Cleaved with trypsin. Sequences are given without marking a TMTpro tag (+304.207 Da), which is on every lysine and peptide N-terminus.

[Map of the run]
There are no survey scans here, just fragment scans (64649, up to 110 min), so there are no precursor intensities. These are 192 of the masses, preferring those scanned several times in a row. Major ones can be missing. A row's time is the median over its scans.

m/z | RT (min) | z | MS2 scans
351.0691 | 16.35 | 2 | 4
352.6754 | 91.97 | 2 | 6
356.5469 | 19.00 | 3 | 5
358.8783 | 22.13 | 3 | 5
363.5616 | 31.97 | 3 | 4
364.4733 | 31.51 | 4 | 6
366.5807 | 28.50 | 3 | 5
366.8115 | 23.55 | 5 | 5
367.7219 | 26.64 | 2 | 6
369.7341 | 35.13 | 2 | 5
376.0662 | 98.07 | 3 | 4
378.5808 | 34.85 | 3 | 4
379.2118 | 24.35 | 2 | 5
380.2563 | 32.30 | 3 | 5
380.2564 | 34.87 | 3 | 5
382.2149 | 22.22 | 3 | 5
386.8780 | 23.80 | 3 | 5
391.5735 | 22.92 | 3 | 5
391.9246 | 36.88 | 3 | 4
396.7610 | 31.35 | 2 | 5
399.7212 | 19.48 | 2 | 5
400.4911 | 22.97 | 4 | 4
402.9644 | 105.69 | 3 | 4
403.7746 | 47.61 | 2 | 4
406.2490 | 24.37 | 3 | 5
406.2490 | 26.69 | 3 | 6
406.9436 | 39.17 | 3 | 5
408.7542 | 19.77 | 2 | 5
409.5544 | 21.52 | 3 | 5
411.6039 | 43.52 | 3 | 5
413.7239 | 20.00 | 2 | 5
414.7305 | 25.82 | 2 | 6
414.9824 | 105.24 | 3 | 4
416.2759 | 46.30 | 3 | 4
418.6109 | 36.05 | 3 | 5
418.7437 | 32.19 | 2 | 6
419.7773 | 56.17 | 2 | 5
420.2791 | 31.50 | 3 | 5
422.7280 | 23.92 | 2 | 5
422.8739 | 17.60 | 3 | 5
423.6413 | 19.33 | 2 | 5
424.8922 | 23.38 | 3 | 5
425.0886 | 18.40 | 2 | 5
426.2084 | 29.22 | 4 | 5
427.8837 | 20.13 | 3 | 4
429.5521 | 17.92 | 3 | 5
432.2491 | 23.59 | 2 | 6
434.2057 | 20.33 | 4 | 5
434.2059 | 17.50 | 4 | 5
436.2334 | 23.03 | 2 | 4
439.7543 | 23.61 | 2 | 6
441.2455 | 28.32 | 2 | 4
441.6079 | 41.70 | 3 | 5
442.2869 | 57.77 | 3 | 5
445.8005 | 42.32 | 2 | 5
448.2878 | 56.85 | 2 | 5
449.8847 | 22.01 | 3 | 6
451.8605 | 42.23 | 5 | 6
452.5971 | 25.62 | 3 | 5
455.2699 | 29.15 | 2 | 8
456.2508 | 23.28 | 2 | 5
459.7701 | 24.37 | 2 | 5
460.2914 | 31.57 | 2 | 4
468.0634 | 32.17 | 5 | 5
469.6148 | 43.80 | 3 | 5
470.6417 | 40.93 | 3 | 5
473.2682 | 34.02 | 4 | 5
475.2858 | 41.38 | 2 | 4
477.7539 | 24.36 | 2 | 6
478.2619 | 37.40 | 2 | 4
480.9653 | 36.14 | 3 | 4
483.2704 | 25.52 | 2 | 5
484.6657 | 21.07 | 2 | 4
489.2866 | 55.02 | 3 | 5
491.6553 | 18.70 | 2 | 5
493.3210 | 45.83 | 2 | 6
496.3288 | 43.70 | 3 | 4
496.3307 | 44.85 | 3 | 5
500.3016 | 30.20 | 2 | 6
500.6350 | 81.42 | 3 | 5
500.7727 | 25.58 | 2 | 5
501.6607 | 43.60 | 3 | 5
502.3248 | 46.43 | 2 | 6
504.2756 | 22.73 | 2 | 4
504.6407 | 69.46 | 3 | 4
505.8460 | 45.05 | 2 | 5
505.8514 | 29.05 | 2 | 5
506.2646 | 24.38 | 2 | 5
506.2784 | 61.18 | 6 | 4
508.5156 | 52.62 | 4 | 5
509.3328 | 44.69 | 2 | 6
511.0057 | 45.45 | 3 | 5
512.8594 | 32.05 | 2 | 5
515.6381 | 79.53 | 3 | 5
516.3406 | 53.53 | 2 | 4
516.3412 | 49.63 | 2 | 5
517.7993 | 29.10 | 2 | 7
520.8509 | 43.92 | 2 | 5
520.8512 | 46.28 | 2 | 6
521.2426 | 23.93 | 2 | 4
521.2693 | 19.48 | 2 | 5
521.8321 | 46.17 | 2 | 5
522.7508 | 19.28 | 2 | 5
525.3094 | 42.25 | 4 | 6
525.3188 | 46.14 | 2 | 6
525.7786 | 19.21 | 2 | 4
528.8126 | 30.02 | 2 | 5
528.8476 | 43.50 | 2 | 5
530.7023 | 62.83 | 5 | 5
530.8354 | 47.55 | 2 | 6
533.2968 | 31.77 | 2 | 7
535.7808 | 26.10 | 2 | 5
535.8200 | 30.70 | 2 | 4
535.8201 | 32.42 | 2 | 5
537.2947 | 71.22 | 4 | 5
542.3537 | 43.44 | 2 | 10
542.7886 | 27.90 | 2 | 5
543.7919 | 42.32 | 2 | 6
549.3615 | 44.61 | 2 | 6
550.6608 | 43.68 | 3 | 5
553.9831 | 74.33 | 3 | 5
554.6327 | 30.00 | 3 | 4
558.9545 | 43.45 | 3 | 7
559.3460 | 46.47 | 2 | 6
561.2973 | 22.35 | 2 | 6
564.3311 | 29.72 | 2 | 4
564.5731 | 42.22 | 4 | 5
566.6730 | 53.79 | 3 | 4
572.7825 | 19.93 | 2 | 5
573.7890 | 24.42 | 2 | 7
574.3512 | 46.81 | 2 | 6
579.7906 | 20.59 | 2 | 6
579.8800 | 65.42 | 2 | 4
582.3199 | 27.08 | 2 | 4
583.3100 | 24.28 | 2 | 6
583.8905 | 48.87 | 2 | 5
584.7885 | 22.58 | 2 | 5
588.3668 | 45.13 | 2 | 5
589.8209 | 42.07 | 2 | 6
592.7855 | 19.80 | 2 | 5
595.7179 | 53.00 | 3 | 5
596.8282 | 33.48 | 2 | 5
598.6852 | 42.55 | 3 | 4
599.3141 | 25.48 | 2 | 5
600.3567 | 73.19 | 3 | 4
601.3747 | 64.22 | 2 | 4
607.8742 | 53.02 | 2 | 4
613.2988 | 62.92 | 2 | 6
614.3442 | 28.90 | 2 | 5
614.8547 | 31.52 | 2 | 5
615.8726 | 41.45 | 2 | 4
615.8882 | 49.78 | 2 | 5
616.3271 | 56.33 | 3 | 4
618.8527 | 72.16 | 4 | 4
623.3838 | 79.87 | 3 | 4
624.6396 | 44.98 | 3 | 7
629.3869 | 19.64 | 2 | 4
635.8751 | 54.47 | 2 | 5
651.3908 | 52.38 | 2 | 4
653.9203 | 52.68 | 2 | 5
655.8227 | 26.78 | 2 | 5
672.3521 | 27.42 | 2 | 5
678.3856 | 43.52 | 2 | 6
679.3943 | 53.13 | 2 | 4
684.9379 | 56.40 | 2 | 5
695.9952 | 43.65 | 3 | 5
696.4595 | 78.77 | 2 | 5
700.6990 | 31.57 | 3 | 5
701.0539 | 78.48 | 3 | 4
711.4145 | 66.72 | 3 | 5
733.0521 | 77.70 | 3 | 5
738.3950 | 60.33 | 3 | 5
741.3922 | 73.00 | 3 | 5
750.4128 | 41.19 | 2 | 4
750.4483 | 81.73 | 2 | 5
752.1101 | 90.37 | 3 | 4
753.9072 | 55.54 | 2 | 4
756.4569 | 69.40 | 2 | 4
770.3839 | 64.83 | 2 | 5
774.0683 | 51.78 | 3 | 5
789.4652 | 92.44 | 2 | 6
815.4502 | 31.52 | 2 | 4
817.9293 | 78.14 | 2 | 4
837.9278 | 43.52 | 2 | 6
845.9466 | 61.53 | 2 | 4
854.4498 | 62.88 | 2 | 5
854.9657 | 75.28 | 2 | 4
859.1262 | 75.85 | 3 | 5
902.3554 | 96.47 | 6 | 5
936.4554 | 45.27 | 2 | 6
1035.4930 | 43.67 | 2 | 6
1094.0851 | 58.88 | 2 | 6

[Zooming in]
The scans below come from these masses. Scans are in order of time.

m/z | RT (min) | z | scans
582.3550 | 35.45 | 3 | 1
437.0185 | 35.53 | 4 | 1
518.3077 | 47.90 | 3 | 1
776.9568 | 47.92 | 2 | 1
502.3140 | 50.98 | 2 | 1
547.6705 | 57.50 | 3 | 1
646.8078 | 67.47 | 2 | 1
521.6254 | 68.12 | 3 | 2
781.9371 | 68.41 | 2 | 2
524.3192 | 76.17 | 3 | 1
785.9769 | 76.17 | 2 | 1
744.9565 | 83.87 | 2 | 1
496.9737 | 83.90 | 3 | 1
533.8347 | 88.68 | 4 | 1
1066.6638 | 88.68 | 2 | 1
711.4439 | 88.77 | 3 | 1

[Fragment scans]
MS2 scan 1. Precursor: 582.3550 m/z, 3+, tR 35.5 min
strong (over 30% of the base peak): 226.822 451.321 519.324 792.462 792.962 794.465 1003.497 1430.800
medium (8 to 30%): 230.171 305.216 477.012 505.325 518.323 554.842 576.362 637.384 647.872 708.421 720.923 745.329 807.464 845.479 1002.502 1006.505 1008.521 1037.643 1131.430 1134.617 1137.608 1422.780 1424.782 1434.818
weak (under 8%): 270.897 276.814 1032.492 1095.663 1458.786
Ions assigned: 451.321: y1 +K; 637.384: y3 +AD; 708.421: y4 +A; 845.479: y5 +H; 1037.643: b3 +KYH; 519.324: b3++; 554.842: b4++ +A; 647.872: b6++ +AD; 305.216: tag ion
Sequence: KYHAADK
Confidence: 0.95

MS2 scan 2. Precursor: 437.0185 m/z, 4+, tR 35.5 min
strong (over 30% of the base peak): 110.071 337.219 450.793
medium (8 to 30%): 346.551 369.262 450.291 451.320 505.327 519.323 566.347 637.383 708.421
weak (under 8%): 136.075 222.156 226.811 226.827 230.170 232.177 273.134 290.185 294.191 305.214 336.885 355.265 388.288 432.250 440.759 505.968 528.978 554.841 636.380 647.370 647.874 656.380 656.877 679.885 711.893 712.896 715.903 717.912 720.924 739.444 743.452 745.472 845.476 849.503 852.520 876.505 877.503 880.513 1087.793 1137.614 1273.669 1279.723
Same neutral mass as scan 1, in a different charge state and at about the same time. Recurring here: that scan's b3++, b4++, b6++, y1, y3, y4 and y5.
Ions assigned: 451.320: y1 +K; 566.347: y2 +D; 637.383: y3 +A; 708.421: y4 +A; 845.476: y5 +H; 369.262: b1++ +K; 450.793: b2++ +Y; 519.323: b3++ +H; 346.551: b3+++; 554.841: b4++ +A; 647.874: b6++ +AD; 432.250: b6+++; 110.071: imm(H); 136.075: imm(Y); 305.214: tag ion
Sequence: KYHAADK
Confidence: 0.99

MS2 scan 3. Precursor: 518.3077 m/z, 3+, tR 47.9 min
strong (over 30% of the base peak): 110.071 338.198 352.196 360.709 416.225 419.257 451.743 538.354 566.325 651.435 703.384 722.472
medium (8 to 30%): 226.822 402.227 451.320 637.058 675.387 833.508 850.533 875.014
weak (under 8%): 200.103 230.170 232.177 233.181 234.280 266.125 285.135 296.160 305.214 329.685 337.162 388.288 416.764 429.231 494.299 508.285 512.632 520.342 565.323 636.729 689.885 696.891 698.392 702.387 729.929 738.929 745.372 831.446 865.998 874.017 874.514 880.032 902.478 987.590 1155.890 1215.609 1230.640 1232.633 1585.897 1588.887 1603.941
Ions assigned: 451.320: y1 +K; 538.354: y2 +S; 651.435: y3 +L; 722.472: y4 +A; 850.533: y5 +Q; 987.590: y6 +H; 494.299: y6++; 419.257: b1 +N; 566.325: b2 +F; 703.384: b3 +H; 352.196: b3++; 831.446: b4 +Q; 416.225: b4++; 902.478: b5 +A; 451.743: b5++; 508.285: b6++ +L; 520.342: y2-H2O; 833.508: y5-NH3; 416.764: y5-H2O++; 675.387: a3; 512.632: p-NH3+++; 200.103: internal QA; 266.125: internal HQ; 285.135: internal FH; 337.162: internal HQA; 110.071: imm(H); 305.214: tag ion
Sequence: NFHQALSK
Confidence: 0.99

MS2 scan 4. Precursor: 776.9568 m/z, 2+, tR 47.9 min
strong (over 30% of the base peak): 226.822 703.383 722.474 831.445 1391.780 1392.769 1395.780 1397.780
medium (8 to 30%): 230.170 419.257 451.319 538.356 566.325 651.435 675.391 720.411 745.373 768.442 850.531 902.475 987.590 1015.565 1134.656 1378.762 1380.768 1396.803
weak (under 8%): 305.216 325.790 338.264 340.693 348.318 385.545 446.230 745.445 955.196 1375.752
The same neutral mass as scan 3, at another charge and at about the same time. Recurring here: scan 3's b4, b5, y1, y2, y3, y4, y5 and y6.
Ions assigned: 451.319: y1 +K; 538.356: y2 +S; 651.435: y3 +L; 722.474: y4 +A; 850.531: y5 +Q; 987.590: y6 +H; 1134.656: y7 +F; 419.257: b1 +N; 566.325: b2 +F; 703.383: b3 +H; 831.445: b4 +Q; 902.475: b5 +A; 1015.565: b6 +L; 675.391: a3; 768.442: p-NH3++; 305.216: tag ion
Sequence: NFHQALSK
Confidence: 0.99

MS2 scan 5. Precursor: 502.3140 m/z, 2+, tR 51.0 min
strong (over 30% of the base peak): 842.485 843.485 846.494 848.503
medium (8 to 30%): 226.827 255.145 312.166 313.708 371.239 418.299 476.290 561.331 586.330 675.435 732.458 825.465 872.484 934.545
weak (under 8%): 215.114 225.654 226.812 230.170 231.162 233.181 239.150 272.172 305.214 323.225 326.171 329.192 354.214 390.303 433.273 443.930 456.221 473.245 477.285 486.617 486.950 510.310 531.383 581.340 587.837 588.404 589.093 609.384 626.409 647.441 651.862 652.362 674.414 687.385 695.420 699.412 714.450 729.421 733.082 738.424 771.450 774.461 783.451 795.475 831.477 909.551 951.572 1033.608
Ions assigned: 272.172: y2 +PR; 329.192: y3 +G; 473.245: y5 +GS; 586.330: y6 +L; 418.299: b1 +L; 531.383: b2 +L; 588.404: b3 +G; 675.435: b4 +S; 732.458: b5 +G; 255.145: y2-NH3; 312.166: y3-NH3; 456.221: y5-NH3; 714.450: b5-H2O; 390.303: a1; 647.441: a4; 305.214: tag ion
Sequence: LLGSGPR
Confidence: 0.99

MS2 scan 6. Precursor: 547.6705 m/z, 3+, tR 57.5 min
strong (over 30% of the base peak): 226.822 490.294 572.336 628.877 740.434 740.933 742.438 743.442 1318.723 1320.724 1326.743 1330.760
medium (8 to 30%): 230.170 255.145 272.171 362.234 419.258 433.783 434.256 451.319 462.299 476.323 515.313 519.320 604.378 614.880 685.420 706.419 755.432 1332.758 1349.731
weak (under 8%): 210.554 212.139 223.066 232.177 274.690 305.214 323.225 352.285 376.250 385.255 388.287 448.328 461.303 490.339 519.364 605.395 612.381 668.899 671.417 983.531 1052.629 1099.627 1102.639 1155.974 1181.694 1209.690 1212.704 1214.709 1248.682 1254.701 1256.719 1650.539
Ions assigned: 272.171: y2 +PR; 385.255: y3 +I; 612.381: y5 +NL; 604.378: y7++ +KY; 434.256: b1 +E; 433.783: b2++ +K; 515.313: b3++ +Y; 572.336: b4++ +N; 628.877: b5++ +L; 685.420: b6++ +I; 255.145: y2-NH3; 305.214: tag ion
Sequence: EKYNLIPR
Confidence: 0.99

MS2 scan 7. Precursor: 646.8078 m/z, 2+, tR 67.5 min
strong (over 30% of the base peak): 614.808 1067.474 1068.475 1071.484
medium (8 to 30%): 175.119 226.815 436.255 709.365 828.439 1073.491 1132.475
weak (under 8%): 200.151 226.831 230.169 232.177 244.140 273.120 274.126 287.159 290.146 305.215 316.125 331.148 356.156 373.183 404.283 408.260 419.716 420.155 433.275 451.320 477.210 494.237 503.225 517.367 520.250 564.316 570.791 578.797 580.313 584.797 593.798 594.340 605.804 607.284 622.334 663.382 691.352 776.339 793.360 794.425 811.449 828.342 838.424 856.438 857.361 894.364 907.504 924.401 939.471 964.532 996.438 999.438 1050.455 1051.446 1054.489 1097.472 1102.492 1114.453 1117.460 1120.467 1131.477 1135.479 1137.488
Ions assigned: 175.119: y1 +R; 290.146: y2 +D; 857.361: y6; 436.255: b1 +M; 622.334: b2 +W; 709.365: b3 +S; 856.438: b4 +F; 273.120: y2-NH3; 373.183: y3-CH4SO; 420.155: y3-NH3; 520.250: y4-CH4SO; 607.284: y5-CH4SO; 793.360: y6-CH4SO; 691.352: b3-H2O; 838.424: b4-H2O; 939.471: b5-CH4SO; 408.260: a1; 594.340: a2; 828.439: a4; 614.808: p-CH4SO++; 305.215: tag ion
Sequence: MWSFM(ox)DR
Confidence: 0.90

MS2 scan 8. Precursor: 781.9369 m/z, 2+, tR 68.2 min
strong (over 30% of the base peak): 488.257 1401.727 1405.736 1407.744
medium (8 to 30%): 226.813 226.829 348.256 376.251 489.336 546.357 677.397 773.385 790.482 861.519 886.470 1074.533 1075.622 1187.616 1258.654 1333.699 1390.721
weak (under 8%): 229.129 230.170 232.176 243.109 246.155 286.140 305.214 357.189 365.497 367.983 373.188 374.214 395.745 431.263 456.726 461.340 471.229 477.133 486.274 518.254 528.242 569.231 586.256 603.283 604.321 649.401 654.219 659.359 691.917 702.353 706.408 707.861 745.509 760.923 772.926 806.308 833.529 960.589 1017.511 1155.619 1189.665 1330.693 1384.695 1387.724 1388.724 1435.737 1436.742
Ions assigned: 246.155: y2 +AR; 374.214: y3 +Q; 488.257: y4 +N; 603.283: y5 +D; 702.353: y6 +V; 773.385: y7 +A; 886.470: y8 +L; 1017.511: y9 +M; 1074.533: y10 +G; 1187.616: y11 +L; 376.251: b1 +A; 489.336: b2 +L; 546.357: b3 +G; 677.397: b4 +M; 790.482: b5 +L; 861.519: b6 +A; 960.589: b7 +V; 1075.622: b8 +D; 1189.665: b9 +N; 229.129: y2-NH3; 357.189: y3-NH3; 471.229: y4-NH3; 586.256: y5-NH3; 348.256: a1; 461.340: a2; 649.401: a4; 772.926: p-H2O++; 243.109: internal NQ; 286.140: internal AVD; 373.188: internal GMLA; 305.214: tag ion
Sequence: ALGMLAVDNQAR
Confidence: 0.99

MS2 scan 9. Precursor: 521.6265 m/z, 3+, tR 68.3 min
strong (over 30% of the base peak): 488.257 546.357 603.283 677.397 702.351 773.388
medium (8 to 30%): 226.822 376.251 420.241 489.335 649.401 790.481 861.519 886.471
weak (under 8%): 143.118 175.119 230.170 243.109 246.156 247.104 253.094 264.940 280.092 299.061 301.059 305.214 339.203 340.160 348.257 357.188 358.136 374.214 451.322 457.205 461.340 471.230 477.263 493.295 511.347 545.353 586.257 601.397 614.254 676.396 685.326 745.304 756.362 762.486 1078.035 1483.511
The same neutral mass as scan 8, in a different charge state and at about the same time. Recurring here: that scan's b6, y2, y3, y4, y5, y6, y7 and y8.
Ions assigned: 175.119: y1 +R; 246.156: y2 +A; 374.214: y3 +Q; 488.257: y4 +N; 603.283: y5 +D; 702.351: y6 +V; 773.388: y7 +A; 886.471: y8 +L; 376.251: b1 +A; 489.335: b2 +L; 546.357: b3 +G; 677.397: b4 +M; 790.481: b5 +L; 861.519: b6 +A; 357.188: y3-NH3; 471.230: y4-NH3; 586.257: y5-NH3; 685.326: y6-NH3; 756.362: y7-NH3; 348.257: a1; 461.340: a2; 649.401: a4; 762.486: a5; 243.109: internal NQ; 358.136: internal DNQ; 457.205: internal VDNQ; 305.214: tag ion
Sequence: ALGMLAVDNQAR
Confidence: 0.99

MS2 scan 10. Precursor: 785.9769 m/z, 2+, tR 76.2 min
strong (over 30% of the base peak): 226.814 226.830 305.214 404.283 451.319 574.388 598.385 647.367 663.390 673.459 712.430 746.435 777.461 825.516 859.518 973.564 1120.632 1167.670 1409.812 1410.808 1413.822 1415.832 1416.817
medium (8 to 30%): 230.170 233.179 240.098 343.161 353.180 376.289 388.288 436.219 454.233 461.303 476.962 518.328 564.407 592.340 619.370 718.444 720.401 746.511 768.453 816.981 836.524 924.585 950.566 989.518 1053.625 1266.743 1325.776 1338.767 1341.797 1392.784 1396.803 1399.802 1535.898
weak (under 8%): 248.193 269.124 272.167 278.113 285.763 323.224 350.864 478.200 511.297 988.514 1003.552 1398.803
Ions assigned: 451.319: y1 +K; 598.385: y2 +F; 712.430: y3 +N; 825.516: y4 +L; 924.585: y5 +V; 1053.625: y6 +E; 1167.670: y7 +N; 404.283: b1 +V; 518.328: b2 +N; 647.367: b3 +E; 746.435: b4 +V; 859.518: b5 +L; 973.564: b6 +N; 1120.632: b7 +F; 376.289: a1; 619.370: a3; 718.444: a4; 777.461: p-NH3++; 343.161: internal NEV; 305.214: tag ion
Sequence: VNEVLNFK
Confidence: 0.99

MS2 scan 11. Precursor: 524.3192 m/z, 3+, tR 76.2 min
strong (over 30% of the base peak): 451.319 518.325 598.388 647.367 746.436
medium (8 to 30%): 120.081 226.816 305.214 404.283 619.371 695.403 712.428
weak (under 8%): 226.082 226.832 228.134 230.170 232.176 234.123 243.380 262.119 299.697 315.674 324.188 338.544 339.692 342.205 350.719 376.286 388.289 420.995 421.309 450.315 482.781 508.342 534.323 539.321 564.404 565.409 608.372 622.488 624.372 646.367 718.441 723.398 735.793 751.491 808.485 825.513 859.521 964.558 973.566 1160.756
Same neutral mass as scan 10, in a different charge state and at about the same time. The peaks in common include that scan's b3, b4, b5, b6, y1, y2, y3 and y4.
Ions assigned: 451.319: y1 +K; 598.388: y2 +F; 299.697: y2++; 712.428: y3 +N; 825.513: y4 +L; 404.283: b1 +V; 518.325: b2 +N; 647.367: b3 +E; 746.436: b4 +V; 859.521: b5 +L; 973.566: b6 +N; 695.403: y3-NH3; 808.485: y4-NH3; 376.286: a1; 619.371: a3; 718.441: a4; 228.134: internal LN; 234.123: internal NF-CO; 262.119: internal NF; 120.081: imm(F); 305.214: tag ion
Sequence: VNEVLNFK
Confidence: 0.99

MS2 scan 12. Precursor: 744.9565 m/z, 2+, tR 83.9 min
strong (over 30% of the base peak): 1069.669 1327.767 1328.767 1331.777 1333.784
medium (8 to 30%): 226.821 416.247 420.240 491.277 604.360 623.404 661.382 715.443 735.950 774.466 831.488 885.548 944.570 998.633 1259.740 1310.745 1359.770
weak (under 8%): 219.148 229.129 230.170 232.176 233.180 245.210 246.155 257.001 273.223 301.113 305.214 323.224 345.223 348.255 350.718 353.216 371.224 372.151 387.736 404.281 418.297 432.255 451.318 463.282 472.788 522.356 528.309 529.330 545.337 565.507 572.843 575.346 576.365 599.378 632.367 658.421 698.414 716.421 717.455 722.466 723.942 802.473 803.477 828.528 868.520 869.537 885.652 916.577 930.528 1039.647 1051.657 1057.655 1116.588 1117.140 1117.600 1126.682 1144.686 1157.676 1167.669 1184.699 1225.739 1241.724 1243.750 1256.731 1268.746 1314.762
Ions assigned: 246.155: y2 +AR; 345.223: y3 +V; 432.255: y4 +S; 545.337: y5 +L; 658.421: y6 +L; 715.443: y7 +G; 828.528: y8 +I; 885.548: y9 +G; 998.633: y10 +I; 1069.669: y11 +A; 420.240: b1 +D; 491.277: b2 +A; 604.360: b3 +I; 661.382: b4 +G; 774.466: b5 +I; 831.488: b6 +G; 944.570: b7 +L; 1057.655: b8 +L; 1144.686: b9 +S; 1243.750: b10 +V; 229.129: y2-NH3; 528.309: y5-NH3; 698.414: y7-NH3; 868.520: y9-NH3; 1051.657: y11-H2O; 1039.647: b8-H2O; 1126.682: b9-H2O; 1225.739: b10-H2O; 463.282: a2; 576.365: a3; 916.577: a7; 735.950: p-H2O++; 371.224: internal GLLS; 305.214: tag ion
Sequence: DAIGIGLLSVAR
Confidence: 0.99

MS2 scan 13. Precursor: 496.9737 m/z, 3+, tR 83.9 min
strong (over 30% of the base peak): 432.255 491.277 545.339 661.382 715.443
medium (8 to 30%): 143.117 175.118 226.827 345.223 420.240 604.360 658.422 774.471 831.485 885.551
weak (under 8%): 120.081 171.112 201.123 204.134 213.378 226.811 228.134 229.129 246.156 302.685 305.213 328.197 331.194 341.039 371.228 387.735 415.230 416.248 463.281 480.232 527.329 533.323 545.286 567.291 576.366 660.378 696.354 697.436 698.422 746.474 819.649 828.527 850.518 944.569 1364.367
The same neutral mass as scan 12, at another charge and at about the same time. The peaks in common include scan 12's y2, y3, y4, y5, y6, y7, y8 and y9.
Ions assigned: 175.118: y1 +R; 246.156: y2 +A; 345.223: y3 +V; 432.255: y4 +S; 545.339: y5 +L; 658.422: y6 +L; 715.443: y7 +G; 828.527: y8 +I; 885.551: y9 +G; 420.240: b1 +D; 491.277: b2 +A; 604.360: b3 +I; 661.382: b4 +G; 774.471: b5 +I; 831.485: b6 +G; 944.569: b7 +L; 229.129: y2-NH3; 328.197: y3-NH3; 415.230: y4-NH3; 527.329: y5-H2O; 697.436: y7-H2O; 698.422: y7-NH3; 463.281: a2; 576.366: a3; 746.474: a5; 143.117: internal IG-CO; 171.112: internal IG; 201.123: internal LS; 228.134: internal GIG; 371.228: internal GLLS; 305.213: tag ion
Sequence: DAIGIGLLSVAR
Confidence: 0.99

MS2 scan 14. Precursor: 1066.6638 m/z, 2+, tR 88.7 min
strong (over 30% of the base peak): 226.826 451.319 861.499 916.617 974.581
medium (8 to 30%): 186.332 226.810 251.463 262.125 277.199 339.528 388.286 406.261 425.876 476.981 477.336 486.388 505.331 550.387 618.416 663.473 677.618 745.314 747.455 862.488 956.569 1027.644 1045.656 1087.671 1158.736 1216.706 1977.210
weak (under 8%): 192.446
Ions assigned: 451.319: y1 +K; 550.387: y2 +V; 663.473: y3 +I; 916.617: y6 +GPV; 1045.656: y7 +E; 1158.736: y8 +I; 406.261: b1 +T; 505.331: b2 +V; 618.416: b3 +L; 747.455: b4 +E; 861.499: b5 +N; 974.581: b6 +I; 1087.671: b7 +I; 1216.706: b8 +E; 1027.644: y7-H2O; 956.569: b6-H2O; 477.336: a2
Sequence: TVLENIIEGPVIVK
Confidence: 0.99

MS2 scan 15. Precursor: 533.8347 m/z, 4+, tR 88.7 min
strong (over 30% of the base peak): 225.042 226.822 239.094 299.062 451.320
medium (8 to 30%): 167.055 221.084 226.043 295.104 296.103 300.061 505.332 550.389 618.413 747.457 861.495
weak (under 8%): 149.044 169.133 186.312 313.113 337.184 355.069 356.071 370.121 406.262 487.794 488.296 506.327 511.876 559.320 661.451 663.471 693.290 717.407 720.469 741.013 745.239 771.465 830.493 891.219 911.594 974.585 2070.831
The same neutral mass as scan 14, in a different charge state and at about the same time. Recurring here: scan 14's b2, b3, b4, b5, b6, y1, y2 and y3.
Ions assigned: 451.320: y1 +K; 550.389: y2 +V; 663.471: y3 +I; 406.262: b1 +T; 505.332: b2 +V; 618.413: b3 +L; 747.457: b4 +E; 861.495: b5 +N; 974.585: b6 +I
Sequence: TVLENIIEGPVIVK
Confidence: 0.99

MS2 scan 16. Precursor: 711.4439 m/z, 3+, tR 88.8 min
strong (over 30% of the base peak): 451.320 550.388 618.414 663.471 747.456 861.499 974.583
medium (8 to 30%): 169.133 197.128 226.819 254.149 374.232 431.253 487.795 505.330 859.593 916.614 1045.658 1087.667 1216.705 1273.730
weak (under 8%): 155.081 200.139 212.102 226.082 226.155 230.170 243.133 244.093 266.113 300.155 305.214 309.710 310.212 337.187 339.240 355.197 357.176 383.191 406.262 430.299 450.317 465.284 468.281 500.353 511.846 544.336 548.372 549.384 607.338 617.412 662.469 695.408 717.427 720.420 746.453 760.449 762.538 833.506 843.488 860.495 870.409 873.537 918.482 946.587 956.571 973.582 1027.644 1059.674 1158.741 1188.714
The same neutral mass as scan 15, at another charge and at about the same time. Recurring here: scan 15's b2, b3, b4, b5, b6, y1, y2 and y3.
Ions assigned: 451.320: y1 +K; 550.388: y2 +V; 663.471: y3 +I; 762.538: y4 +V; 859.593: y5 +P; 430.299: y5++; 916.614: y6 +G; 1045.658: y7 +E; 1158.741: y8 +I; 406.262: b1 +T; 505.330: b2 +V; 618.414: b3 +L; 747.456: b4 +E; 861.499: b5 +N; 974.583: b6 +I; 1087.667: b7 +I; 1216.705: b8 +E; 1273.730: b9 +G; 1027.644: y7-H2O; 843.488: b5-H2O; 956.571: b6-H2O; 833.506: a5; 946.587: a6; 1059.674: a7; 1188.714: a8; 155.081: internal GP; 169.133: internal PV-CO; 197.128: internal PV; 226.082: internal EN-H2O; 243.133: internal LE; 244.093: internal EN; 254.149: internal GPV; 300.155: internal IEG; 310.212: internal PVI; 357.176: internal LEN; 383.191: internal EGPV; 305.214: tag ion
Sequence: TVLENIIEGPVIVK
Confidence: 0.99

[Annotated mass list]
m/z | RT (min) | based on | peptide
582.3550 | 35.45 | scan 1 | KYHAADK
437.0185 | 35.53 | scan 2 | KYHAADK
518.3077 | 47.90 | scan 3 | NFHQALSK
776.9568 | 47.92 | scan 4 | NFHQALSK
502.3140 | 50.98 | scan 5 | LLGSGPR
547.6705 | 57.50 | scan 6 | EKYNLIPR
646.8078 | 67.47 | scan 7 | MWSFM(ox)DR
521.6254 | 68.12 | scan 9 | ALGMLAVDNQAR
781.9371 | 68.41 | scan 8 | ALGMLAVDNQAR
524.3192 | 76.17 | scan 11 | VNEVLNFK
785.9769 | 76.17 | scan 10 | VNEVLNFK
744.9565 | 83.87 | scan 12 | DAIGIGLLSVAR
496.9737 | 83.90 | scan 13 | DAIGIGLLSVAR
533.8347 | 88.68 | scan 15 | TVLENIIEGPVIVK
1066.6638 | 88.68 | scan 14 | TVLENIIEGPVIVK
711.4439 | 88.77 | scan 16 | TVLENIIEGPVIVK